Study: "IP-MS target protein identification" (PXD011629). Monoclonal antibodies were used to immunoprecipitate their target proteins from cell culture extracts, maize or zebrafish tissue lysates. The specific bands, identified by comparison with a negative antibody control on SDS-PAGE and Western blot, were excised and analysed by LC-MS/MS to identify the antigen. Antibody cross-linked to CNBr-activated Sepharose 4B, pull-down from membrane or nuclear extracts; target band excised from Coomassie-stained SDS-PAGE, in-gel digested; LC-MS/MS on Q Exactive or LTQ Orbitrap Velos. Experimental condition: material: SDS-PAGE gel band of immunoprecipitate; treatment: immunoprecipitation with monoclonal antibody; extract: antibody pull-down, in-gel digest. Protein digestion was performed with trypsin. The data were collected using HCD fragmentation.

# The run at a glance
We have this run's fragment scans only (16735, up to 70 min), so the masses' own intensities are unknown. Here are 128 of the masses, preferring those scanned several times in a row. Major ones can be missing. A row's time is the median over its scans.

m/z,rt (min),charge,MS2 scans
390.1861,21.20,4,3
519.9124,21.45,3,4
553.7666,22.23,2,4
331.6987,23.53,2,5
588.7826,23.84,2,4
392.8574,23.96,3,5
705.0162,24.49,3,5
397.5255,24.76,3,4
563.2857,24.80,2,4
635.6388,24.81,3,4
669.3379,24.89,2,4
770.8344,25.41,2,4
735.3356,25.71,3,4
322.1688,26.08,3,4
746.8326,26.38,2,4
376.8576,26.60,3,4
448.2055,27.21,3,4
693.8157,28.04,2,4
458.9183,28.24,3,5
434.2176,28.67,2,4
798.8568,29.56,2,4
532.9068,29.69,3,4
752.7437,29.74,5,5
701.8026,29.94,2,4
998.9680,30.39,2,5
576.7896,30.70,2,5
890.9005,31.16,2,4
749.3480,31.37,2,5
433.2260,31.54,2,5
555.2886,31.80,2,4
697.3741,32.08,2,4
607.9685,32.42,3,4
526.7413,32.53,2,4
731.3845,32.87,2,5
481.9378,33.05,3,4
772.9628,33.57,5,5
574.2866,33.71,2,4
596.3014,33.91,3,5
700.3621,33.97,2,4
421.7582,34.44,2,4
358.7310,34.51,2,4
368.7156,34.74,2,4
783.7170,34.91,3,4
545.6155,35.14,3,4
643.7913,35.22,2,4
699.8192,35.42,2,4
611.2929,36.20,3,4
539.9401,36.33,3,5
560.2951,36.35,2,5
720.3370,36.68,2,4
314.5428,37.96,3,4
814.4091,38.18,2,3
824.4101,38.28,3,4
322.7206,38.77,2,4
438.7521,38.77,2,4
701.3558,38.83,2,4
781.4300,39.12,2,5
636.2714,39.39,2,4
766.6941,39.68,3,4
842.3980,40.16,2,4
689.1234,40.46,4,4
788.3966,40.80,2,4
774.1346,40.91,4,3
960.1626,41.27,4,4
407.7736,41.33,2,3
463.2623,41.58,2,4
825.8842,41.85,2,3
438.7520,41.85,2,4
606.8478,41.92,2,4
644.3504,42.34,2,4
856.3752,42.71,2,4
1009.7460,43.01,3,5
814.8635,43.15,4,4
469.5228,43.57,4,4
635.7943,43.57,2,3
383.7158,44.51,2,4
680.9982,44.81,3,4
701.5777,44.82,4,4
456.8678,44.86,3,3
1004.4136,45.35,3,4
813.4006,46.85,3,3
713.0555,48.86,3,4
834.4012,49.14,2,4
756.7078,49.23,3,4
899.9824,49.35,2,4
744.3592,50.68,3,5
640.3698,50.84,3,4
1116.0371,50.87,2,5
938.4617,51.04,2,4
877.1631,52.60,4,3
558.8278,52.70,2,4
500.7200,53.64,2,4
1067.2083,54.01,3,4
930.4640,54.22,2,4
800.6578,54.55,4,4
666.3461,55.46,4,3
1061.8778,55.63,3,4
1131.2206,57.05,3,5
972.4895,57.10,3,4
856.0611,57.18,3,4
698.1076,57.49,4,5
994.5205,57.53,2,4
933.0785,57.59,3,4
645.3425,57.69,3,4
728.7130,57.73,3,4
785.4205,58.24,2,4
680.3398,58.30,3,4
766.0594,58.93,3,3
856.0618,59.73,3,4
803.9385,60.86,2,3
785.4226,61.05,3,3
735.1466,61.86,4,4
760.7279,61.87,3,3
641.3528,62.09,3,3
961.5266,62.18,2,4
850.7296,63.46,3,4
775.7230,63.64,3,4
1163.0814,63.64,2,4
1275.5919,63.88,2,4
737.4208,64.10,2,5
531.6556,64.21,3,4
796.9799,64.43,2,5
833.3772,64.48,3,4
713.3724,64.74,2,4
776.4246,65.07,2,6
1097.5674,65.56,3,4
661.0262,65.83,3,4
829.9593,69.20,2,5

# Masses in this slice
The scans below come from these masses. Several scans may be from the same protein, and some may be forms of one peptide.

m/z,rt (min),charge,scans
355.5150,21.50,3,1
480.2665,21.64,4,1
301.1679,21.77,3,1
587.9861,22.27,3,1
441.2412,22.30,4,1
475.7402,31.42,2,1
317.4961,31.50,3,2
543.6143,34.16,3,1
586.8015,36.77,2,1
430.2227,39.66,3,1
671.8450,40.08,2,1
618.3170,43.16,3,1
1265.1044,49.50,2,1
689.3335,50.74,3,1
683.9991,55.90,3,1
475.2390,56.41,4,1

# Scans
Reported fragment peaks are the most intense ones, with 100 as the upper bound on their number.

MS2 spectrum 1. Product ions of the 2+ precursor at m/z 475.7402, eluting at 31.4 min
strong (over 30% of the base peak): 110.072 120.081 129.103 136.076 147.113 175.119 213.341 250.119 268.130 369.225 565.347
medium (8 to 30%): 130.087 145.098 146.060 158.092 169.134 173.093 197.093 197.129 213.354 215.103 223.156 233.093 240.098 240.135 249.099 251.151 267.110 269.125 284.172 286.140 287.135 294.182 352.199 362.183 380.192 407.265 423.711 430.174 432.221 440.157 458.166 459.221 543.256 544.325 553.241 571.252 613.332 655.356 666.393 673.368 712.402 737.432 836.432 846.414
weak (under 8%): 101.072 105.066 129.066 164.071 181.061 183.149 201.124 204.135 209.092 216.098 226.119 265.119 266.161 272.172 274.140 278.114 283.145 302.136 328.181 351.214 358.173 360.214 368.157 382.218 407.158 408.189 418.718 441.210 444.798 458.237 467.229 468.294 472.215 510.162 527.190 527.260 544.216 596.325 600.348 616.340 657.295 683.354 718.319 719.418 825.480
Top hit: NYEHLFK
Certainty: 99%
Peaks accounted for:
  136.076 imm(Y)
  129.103 y1-H2O
  250.119 a2
  120.081 imm(F)
  147.113 y1
  110.072 imm(H)
  673.368 y5
  380.192 int. EHL
  294.182 y2
  130.087 y1-NH3
  544.325 y4
  407.265 y3
  430.174 int. YEH
  362.183 int. EHL-H2O
  655.356 y5-H2O
  836.432 y6
  543.256 int. YEHL
  544.216 b4
  418.718 y6++
  278.114 b2
  527.190 b4-NH3
  527.260 int. EHLF
  407.158 b3
  467.229 precursor-NH3++
  657.295 b5
  328.181 y5-H2O++
Likely co-fragmented peptide: SQQQQLVESLHK (3+), giving b2 216.098, y2 284.172, b4 472.215, y5 613.332, y6 712.402, y7 825.480

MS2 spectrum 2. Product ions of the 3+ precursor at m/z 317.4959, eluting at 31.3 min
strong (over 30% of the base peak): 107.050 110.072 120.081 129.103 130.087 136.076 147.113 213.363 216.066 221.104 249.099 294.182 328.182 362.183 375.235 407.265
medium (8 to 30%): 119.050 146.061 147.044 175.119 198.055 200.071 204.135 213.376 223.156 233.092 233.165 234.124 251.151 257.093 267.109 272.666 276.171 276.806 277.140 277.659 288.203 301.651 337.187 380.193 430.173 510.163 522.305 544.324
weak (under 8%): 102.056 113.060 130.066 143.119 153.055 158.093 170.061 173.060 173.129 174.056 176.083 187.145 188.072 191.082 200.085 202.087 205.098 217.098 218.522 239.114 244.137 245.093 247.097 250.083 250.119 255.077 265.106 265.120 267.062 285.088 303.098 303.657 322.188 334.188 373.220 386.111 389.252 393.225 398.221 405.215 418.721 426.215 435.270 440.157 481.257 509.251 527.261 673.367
Same neutral mass as scan 1, at another charge and at about the same time. Shared peaks include scan 1's y1, y2, y3, y4, y5 and y6++.
Top hit: NYEHLFK
Certainty: 99%
Peaks accounted for:
  328.182 y5-H2O++
  294.182 y2
  129.103 y1-H2O
  120.081 imm(F)
  147.113 y1
  362.183 int. EHL-H2O
  130.087 y1-NH3
  136.076 imm(Y)
  407.265 y3
  110.072 imm(H)
  272.666 y4++
  337.187 y5++
  544.324 y4
  380.193 int. EHL
  276.171 y2-H2O
  204.135 y3++
  430.173 int. YEH
  527.261 int. EHLF
  250.119 a2
  398.221 int. HLF
  102.056 imm(E)
  389.252 y3-H2O
  418.721 y6++
  673.367 y5

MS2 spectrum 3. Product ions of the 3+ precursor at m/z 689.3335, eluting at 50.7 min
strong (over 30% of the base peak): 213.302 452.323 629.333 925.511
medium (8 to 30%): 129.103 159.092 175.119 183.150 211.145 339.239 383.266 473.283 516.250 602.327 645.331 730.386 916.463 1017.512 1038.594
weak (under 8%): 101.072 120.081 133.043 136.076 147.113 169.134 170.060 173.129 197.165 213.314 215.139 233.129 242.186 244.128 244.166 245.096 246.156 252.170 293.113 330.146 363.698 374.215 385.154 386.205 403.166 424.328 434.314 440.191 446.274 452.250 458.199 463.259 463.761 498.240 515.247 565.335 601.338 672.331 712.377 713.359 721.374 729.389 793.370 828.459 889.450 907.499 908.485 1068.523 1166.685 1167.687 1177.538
Top hit: IPM[Oxidation]SALPYC[Carbamidomethyl]TWQEVQAR
Certainty: 99%
Peaks accounted for:
  629.333 b6
  730.386 y6
  602.327 y5
  175.119 y1
  516.250 b5
  183.150 a2
  159.092 imm(W)
  916.463 y7
  211.145 b2
  1017.512 y8
  473.283 y4
  713.359 y6-NH3
  889.450 b8
  601.338 a6
  246.156 y2
  374.215 y3
  403.166 int. PM[Oxidation]SA
  1177.538 y9
  712.377 y6-H2O
  136.076 imm(Y)
  452.250 b5-CH4SO
  133.043 imm(C(cam))
  101.072 imm(Q)
  498.240 b5-H2O
  565.335 b6-CH4SO

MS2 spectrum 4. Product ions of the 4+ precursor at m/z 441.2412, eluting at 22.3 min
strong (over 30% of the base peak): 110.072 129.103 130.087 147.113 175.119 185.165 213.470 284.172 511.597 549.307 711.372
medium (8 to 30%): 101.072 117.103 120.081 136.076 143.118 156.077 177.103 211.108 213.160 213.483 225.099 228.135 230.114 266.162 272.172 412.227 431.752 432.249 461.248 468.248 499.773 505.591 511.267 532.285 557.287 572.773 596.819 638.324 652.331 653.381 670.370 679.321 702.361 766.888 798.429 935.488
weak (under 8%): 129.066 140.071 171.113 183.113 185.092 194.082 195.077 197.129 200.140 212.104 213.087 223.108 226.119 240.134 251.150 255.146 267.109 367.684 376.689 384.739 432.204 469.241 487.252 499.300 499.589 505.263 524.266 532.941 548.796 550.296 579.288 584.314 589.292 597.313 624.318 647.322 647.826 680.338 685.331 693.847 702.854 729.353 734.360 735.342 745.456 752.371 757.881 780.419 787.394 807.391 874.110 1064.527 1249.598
Top hit: IVQTQKEHQIC[Carbamidomethyl]IHK
Certainty: 99%
Peaks accounted for:
  129.103 y1-H2O
  110.072 imm(H)
  185.165 a2
  711.372 y11++
  147.113 y1
  284.172 y2
  130.087 y1-NH3
  557.287 y4
  596.819 y9++
  702.361 y11-H2O++
  266.162 y2-H2O
  101.072 imm(Q)
  798.429 y6
  766.888 y12-NH3++
  935.488 y7
  652.331 y10-NH3++
  213.160 b2
  670.370 y5
  468.248 y7++
  702.854 y11-NH3++
  1064.527 y8
  550.296 y13+++
  524.266 int. IC[Carbamidomethyl]IH
  487.252 int. TQKE

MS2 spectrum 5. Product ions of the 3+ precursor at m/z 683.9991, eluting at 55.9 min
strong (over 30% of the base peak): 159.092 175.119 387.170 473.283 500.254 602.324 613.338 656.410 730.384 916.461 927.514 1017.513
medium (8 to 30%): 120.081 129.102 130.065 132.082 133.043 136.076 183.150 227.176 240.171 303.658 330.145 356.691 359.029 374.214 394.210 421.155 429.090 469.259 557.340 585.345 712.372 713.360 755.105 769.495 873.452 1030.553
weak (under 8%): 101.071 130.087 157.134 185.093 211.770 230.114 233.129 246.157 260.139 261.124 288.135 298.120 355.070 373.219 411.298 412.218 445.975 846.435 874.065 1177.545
Compared with scan 3, the neutral mass is about 16.00 Da lighter. The peaks in common include that scan's y2, y3, y4, y5, y6, y7, y8 and y9. Moved by the same mass: that scan's b5 to 500.254, b6 to 613.338, b8 to 873.452.
Top hit: IPMSALPYC[Carbamidomethyl]TWQEVQAR
Certainty: 99%
Peaks accounted for:
  159.092 imm(W)
  730.384 y6
  602.324 y5
  613.338 b6
  473.283 y4
  500.254 b5
  916.461 y7
  1017.513 y8
  387.170 int. PMSA
  175.119 y1
  713.360 y6-NH3
  374.214 y3
  136.076 imm(Y)
  585.345 a6
  421.155 int. PYC[Carbamidomethyl]
  183.150 a2
  873.452 b8
  356.691 y6-H2O++
  712.372 y6-H2O
  133.043 imm(C(cam))
  261.124 int. PY
  246.157 y2
  233.129 int. PY-CO
  1177.545 y9
  260.139 int. TW-CO
  288.135 int. TW
  101.071 imm(Q)

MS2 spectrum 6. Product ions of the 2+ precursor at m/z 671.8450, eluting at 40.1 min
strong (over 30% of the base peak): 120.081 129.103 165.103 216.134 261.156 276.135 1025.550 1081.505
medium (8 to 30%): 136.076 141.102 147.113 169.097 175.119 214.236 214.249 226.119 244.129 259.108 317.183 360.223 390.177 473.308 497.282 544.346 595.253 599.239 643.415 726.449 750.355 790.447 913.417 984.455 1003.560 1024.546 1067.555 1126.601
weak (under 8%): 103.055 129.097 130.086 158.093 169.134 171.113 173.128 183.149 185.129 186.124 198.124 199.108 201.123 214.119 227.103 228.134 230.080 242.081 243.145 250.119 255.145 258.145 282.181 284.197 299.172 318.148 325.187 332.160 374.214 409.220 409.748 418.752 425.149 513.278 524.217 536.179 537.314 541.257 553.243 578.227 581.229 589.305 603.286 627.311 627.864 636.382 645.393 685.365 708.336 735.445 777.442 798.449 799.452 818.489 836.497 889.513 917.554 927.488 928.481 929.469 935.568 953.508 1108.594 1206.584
Top hit: FQNYM[Oxidation]VALVNK
Certainty: 99%
Peaks accounted for:
  120.081 imm(F)
  129.103 y1-H2O
  276.135 b2
  261.156 y2
  544.346 y5
  1003.560 y9-CH4SO
  136.076 imm(Y)
  259.108 b2-NH3
  360.223 y3
  473.308 y4
  1067.555 y9
  147.113 y1
  643.415 y6
  726.449 y7-CH4SO
  390.177 b3
  244.129 y2-NH3
  790.447 y7
  889.513 y8-CH4SO
  953.508 y8
  425.149 int. NYM[Oxidation]
  318.148 int. M[Oxidation]VA
  130.086 y1-NH3
  524.217 int. NYM[Oxidation]V
  243.145 y2-H2O
  284.197 int. VAL
  553.243 b4
Likely co-fragmented peptide: KVTHAVVTVPAYFNDAQR (3+), giving y1 175.119, y3 374.214, b5 537.314, y5 603.286, b6 636.382, y6 750.355, b8 836.497, y7 913.417, b9 935.568, y8 984.455, y9 1081.505

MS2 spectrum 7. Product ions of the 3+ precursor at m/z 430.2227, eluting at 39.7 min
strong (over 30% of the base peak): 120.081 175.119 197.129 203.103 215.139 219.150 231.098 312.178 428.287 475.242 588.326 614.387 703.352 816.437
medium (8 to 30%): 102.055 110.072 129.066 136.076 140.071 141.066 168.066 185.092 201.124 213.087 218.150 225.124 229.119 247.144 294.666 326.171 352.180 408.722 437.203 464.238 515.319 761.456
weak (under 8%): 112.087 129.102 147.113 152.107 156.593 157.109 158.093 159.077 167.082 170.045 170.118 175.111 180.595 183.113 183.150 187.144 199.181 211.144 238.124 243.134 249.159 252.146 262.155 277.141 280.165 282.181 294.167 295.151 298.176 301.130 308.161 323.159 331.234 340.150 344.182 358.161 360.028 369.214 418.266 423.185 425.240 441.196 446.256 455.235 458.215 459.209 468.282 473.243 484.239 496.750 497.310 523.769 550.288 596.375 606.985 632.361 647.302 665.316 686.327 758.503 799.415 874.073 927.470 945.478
Top hit: ELTELDIYHR
Certainty: 99%
Peaks accounted for:
  475.242 y3
  703.352 y5
  215.139 a2
  588.326 y4
  203.103 int. TE-CO
  816.437 y6
  231.098 int. TE
  175.119 y1
  312.178 y2
  408.722 y6++
  225.124 b2-H2O
  136.076 imm(Y)
  464.238 y7-H2O++
  201.124 int. LD-CO
  326.171 b3-H2O
  294.666 y4++
  229.119 int. LD
  352.180 y5++
  102.055 a1
  110.072 imm(H)
  213.087 int. TE-H2O
  238.124 y3++
  301.130 int. YH
  340.150 int. ELD-H2O
  295.151 y2-NH3
  473.243 y7++
  459.209 int. TELD
  945.478 y7
  243.134 b2
  458.215 y3-NH3
  686.327 y5-NH3
  927.470 y7-H2O
  523.769 y8++
  344.182 b3
  358.161 int. ELD
  158.093 y1-NH3
  294.167 y2-H2O
  799.415 y6-NH3
  157.109 y1-H2O
  112.087 imm(R-NH3)
  156.593 y2++
Likely co-fragmented peptide: VFVSPLAK (2+), giving y1 147.113, y2 218.150, b2 247.144, y3 331.234, y4 428.287, y5 515.319, y6 614.387, y7 761.456

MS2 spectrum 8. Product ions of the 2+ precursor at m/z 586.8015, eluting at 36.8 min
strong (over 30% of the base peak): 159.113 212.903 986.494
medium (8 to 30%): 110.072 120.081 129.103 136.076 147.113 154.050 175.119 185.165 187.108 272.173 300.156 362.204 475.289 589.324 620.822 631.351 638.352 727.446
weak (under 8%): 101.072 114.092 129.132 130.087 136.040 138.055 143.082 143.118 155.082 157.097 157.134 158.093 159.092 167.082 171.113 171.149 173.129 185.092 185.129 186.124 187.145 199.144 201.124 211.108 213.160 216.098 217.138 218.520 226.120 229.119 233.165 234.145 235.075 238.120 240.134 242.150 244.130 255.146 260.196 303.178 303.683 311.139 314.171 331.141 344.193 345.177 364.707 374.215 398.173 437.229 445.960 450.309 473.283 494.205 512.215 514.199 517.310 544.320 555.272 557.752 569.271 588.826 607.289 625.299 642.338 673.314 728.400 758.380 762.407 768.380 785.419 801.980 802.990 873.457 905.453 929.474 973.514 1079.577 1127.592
Top hit: SVGGSFYLQSK
Certainty: 99%
Peaks accounted for:
  159.113 a2
  986.494 y9
  120.081 imm(F)
  129.103 y1-H2O
  187.108 b2
  475.289 y4
  147.113 y1
  136.076 imm(Y)
  638.352 y5
  362.204 y3
  234.145 y2
  130.087 y1-NH3
  344.193 y3-H2O
  345.177 y3-NH3
  785.419 y6
  244.130 b3
  101.072 imm(Q)
  929.474 y8
  398.173 int. SFY
  226.120 b3-H2O

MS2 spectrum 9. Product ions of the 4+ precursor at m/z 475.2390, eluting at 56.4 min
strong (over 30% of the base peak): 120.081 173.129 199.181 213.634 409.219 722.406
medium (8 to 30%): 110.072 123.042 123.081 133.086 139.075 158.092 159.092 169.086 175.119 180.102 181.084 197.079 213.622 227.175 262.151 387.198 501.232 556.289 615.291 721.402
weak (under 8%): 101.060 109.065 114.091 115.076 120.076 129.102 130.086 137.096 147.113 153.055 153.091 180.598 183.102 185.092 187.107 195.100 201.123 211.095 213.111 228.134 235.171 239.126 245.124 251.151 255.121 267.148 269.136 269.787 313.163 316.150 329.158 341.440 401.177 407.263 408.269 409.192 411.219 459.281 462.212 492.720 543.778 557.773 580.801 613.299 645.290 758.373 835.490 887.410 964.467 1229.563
Top hit: SPWHHIENLDLFFSR
Certainty: 99%
Peaks accounted for:
  120.081 imm(F)
  409.219 y3
  556.289 y4
  615.291 b10++
  262.151 y2
  501.232 b8++
  175.119 y1
  159.092 imm(W)
  158.092 y1-NH3
  110.072 imm(H)
  645.290 b5
  1229.563 b10
  557.773 b9++
  887.410 b7
  185.092 b2
  758.373 b6
  492.720 b8-NH3++
  245.124 y2-NH3

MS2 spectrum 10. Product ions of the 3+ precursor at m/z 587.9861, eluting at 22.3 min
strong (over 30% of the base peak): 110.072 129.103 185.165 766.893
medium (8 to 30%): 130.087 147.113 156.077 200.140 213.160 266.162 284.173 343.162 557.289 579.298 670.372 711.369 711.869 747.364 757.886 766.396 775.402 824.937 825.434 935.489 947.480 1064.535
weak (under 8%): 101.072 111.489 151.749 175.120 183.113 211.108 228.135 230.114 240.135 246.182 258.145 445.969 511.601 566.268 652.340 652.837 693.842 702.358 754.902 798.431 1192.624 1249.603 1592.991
The same neutral mass as scan 4, at another charge and at about the same time. Shared peaks include that scan's y1, y2, y4, y5, y6, y7, y8 and y11++.
Top hit: IVQTQKEHQIC[Carbamidomethyl]IHK
Certainty: 99%
Peaks accounted for:
  185.165 a2
  766.893 y12-NH3++
  129.103 y1-H2O
  110.072 imm(H)
  284.173 y2
  557.289 y4
  213.160 b2
  775.402 y12++
  766.396 y12-H2O++
  711.869 y11++ isotope
  935.489 y7
  130.087 y1-NH3
  670.372 y5
  711.369 y11++
  147.113 y1
  1064.535 y8
  200.140 int. VQ-CO
  824.937 y13++
  266.162 y2-H2O
  228.135 int. VQ
  798.431 y6
  230.114 int. QT
  240.135 int. KE-H2O
  101.072 imm(Q)
  1192.624 y9
  652.837 y10-NH3++ isotope
  652.340 y10-NH3++
  258.145 int. KE

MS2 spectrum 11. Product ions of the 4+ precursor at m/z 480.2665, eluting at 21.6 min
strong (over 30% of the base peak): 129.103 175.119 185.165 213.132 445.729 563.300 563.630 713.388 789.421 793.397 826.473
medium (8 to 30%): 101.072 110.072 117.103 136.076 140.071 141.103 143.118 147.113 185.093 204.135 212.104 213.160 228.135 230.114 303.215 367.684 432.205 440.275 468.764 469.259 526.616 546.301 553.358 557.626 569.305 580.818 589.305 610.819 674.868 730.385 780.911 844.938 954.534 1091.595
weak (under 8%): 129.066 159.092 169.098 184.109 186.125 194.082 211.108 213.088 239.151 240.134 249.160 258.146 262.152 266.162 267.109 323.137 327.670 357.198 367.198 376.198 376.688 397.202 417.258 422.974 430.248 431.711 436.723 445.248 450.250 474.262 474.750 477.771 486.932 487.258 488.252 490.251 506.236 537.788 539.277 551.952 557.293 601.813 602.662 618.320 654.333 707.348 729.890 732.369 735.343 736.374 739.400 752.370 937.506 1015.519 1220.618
Relative to scan 10, the neutral mass is about 156.10 Da heavier. Shared peaks include that scan's b2. Moved by the same mass: that scan's y1 to 303.215 (y2 here), y2 to 440.275 (y3 here), y4 to 713.388 (y5 here), y5 to 826.473 (y6 here), y6 to 954.534 (y7 here).
Top hit: IVQTQKEHQIC[Carbamidomethyl]IHKR
Certainty: 99%
Peaks accounted for:
  185.165 a2
  713.388 y5
  826.473 y6
  175.119 y1
  789.421 y12++
  440.275 y3
  110.072 imm(H)
  674.868 y10++
  526.616 y12+++
  954.534 y7
  213.160 b2
  546.301 y8++
  553.358 y4
  303.215 y2
  730.385 y11-NH3++
  469.259 y7-NH3++
  101.072 imm(Q)
  228.135 int. VQ
  569.305 y13+++
  230.114 int. QT
  1091.595 y8
  212.104 int. QT-H2O
  844.938 y13-NH3++
  780.911 y12-NH3++
  610.819 y9++
  240.134 int. KE-H2O
  267.109 int. EH
  937.506 y7-NH3
  477.771 y7++
  258.146 int. KE
  537.788 b9-H2O++
  539.277 int. C[Carbamidomethyl]IHK
  266.162 int. HK
  729.890 y11-H2O++
  601.813 y9-H2O++
  450.250 y10+++
  357.198 y5++
Likely co-fragmented peptide: APGFGDNRK (2+), giving y1 147.113, b2 169.098, y3 417.258, y5 589.305, y6 736.374, y7 793.397

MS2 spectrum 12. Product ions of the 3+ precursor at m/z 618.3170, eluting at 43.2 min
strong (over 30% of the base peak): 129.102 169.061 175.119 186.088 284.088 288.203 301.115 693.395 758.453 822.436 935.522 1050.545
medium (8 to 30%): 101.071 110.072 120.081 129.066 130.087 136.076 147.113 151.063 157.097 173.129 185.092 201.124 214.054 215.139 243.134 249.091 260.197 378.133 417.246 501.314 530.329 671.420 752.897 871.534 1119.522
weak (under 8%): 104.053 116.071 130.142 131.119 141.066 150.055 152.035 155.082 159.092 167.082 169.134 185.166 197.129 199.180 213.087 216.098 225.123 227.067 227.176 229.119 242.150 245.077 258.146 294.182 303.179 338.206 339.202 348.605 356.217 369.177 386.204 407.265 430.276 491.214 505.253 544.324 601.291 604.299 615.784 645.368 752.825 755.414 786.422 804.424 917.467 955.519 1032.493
Top hit: not identified
Part of the spectrum fits: TM[Oxidation]ELLQSDMNQHFLK (3+), giving y1 147.113, b2 249.091, y2 260.197, b3 378.133, y3 407.265, b4 491.214, y4 544.324, b5 604.299, y6 786.422, y7 917.467, y8 1032.493, y9 1119.522

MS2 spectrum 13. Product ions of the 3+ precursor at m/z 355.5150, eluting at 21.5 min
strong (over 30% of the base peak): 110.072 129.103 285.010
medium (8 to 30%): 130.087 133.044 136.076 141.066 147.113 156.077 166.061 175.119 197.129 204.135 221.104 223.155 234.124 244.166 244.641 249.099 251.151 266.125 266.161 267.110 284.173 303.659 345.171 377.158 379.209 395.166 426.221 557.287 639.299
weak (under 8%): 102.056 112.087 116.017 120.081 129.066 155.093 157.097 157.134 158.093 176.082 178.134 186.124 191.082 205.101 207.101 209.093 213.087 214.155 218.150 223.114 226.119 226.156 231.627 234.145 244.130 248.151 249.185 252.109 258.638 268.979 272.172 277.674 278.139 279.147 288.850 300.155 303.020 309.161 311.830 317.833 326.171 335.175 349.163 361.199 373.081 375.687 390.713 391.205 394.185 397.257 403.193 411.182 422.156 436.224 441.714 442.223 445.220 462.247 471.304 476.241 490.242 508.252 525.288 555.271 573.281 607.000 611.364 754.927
Against scan 4, this peptide measures about 697.41 Da lighter. Recurring here: scan 4's y1, y2 and y4.
Top hit: EHQIC[Carbamidomethyl]IHK
Certainty: 99%
Peaks accounted for:
  110.072 imm(H)
  129.103 y1-H2O
  147.113 y1
  249.099 b2-H2O
  377.158 b3-H2O
  130.087 y1-NH3
  284.173 y2
  133.044 imm(C(cam))
  266.161 y2-H2O
  379.209 int. HQI
  267.110 b2
  395.166 b3
  557.287 y4
  490.242 b4-H2O
  397.257 y3
  411.182 int. C[Carbamidomethyl]IH
  391.205 y6-NH3++
  102.056 a1
  279.147 y4++
  508.252 b4

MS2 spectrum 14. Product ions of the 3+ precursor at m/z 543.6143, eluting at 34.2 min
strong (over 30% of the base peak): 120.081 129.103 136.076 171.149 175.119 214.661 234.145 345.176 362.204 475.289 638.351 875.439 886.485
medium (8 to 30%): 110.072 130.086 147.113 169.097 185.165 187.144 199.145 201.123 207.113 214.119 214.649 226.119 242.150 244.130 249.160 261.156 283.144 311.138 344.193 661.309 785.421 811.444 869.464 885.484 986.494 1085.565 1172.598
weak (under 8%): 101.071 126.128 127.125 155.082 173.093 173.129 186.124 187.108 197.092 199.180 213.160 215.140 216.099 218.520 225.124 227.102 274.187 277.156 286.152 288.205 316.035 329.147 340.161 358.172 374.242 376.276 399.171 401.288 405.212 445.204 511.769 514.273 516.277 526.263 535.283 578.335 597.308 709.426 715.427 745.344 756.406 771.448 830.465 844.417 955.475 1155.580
Against scan 8, this peptide measures about 456.23 Da heavier. The peaks in common include scan 8's y1, y2, y3, y4, y5, y6 and y9.
Top hit: VNDKSVGGSFYLQSK
Certainty: 99%
Peaks accounted for:
  120.081 imm(F)
  129.103 y1-H2O
  638.351 y5
  136.076 imm(Y)
  475.289 y4
  234.145 y2
  362.204 y3
  345.176 y3-NH3
  147.113 y1
  986.494 y9
  344.193 y3-H2O
  785.421 y6
  249.160 int. YL-CO
  1172.598 y11
  311.138 b3-H2O
  1085.565 y10
  169.097 int. SV-H2O
  242.150 int. LQ
  244.130 int. DK
  214.119 b2
  130.086 y1-NH3
  197.092 b2-NH3
  101.071 imm(Q)
  186.124 a2
  187.108 int. SV
  526.263 b5-H2O
  445.204 int. NDKS
  844.417 b9
  329.147 b3
  1155.580 y11-NH3
  405.212 int. YLQ
  277.156 int. YL
  216.099 int. QS
  358.172 int. NDK
  173.093 y3-NH3++

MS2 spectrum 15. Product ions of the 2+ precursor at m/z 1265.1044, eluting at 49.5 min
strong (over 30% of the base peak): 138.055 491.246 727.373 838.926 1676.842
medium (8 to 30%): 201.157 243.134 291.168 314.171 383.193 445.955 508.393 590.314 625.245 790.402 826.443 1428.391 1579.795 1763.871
Top hit: LEASYSDSPPGEEDLLVHVAEGSK
Certainty: 90%
Peaks accounted for:
  727.373 y7
  491.246 y5
  838.926 y16++
  1676.842 y16
  826.443 y8
  1579.795 y15
  1763.871 y17
  291.168 y3
  243.134 b2
  590.314 y6
  383.193 b4-H2O
  314.171 b3
  790.402 y15++
  625.245 int. PPGEED

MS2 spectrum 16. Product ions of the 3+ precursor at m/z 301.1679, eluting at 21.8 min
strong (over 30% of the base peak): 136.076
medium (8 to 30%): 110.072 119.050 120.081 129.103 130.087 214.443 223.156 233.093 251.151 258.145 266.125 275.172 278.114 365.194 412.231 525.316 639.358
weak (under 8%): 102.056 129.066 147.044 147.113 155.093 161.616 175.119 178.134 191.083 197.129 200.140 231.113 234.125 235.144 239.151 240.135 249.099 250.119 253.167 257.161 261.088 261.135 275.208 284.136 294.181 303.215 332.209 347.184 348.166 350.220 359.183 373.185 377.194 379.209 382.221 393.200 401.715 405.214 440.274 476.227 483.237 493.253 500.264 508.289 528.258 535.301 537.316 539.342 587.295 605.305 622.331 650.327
Top hit: VYNLHQK
Certainty: 99%
Peaks accounted for:
  136.076 imm(Y)
  110.072 imm(H)
  129.103 y1-H2O
  412.231 y3
  251.151 int. LH
  639.358 y5
  525.316 y4
  223.156 int. LH-CO
  258.145 y2-NH3
  278.114 int. YN
  266.125 int. HQ
  365.194 int. NLH
  130.087 y1-NH3
  275.172 y2
  257.161 y2-H2O
  147.113 y1
  622.331 y5-NH3
  379.209 int. LHQ
  235.144 a2
  493.253 int. NLHQ
  401.715 y6++
  250.119 int. YN-CO
  393.200 y6-NH3++
  508.289 y4-NH3
  528.258 int. YNLH

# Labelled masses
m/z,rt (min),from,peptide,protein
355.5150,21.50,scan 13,EHQIC[Carbamidomethyl]IHK,ATG9A
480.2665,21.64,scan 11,IVQTQKEHQIC[Carbamidomethyl]IHKR,ATG9A
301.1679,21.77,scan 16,VYNLHQK,ATG9A
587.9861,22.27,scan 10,IVQTQKEHQIC[Carbamidomethyl]IHK,ATG9A
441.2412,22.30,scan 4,IVQTQKEHQIC[Carbamidomethyl]IHK,ATG9A
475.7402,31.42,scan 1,NYEHLFK,PAM16 (or a close relative)
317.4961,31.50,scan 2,NYEHLFK,PAM16 (or a close relative)
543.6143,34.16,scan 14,VNDKSVGGSFYLQSK,PAM16 (or a close relative)
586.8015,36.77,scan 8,SVGGSFYLQSK,PAM16 (or a close relative)
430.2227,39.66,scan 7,ELTELDIYHR,ATG9A
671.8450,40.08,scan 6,FQNYM[Oxidation]VALVNK,ATG9A
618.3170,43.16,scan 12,unlabelled,-
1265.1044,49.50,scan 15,LEASYSDSPPGEEDLLVHVAEGSK,ATG9A
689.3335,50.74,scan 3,IPM[Oxidation]SALPYC[Carbamidomethyl]TWQEVQAR,ATG9A
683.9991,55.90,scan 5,IPMSALPYC[Carbamidomethyl]TWQEVQAR,ATG9A
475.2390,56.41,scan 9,SPWHHIENLDLFFSR,ATG9A

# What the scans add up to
- Scans 1, 2, 8 and 14: 3 peptides of Mitochondrial import inner membrane translocase subunit TIM16 (PAM16, Q9Y3D7, Homo sapiens). These scans cover residues 76-97 of its 125 residues. Each could also come from a close relative.
- Scans 3, 4, 5, 6, 7, 9, 10, 11, 13, 15 and 16: 9 peptides of Autophagy-related protein 9A (ATG9A, Q7Z3C6, Homo sapiens). These scans cover residues 11-56, 170-211 and 215-225 of its 839 residues.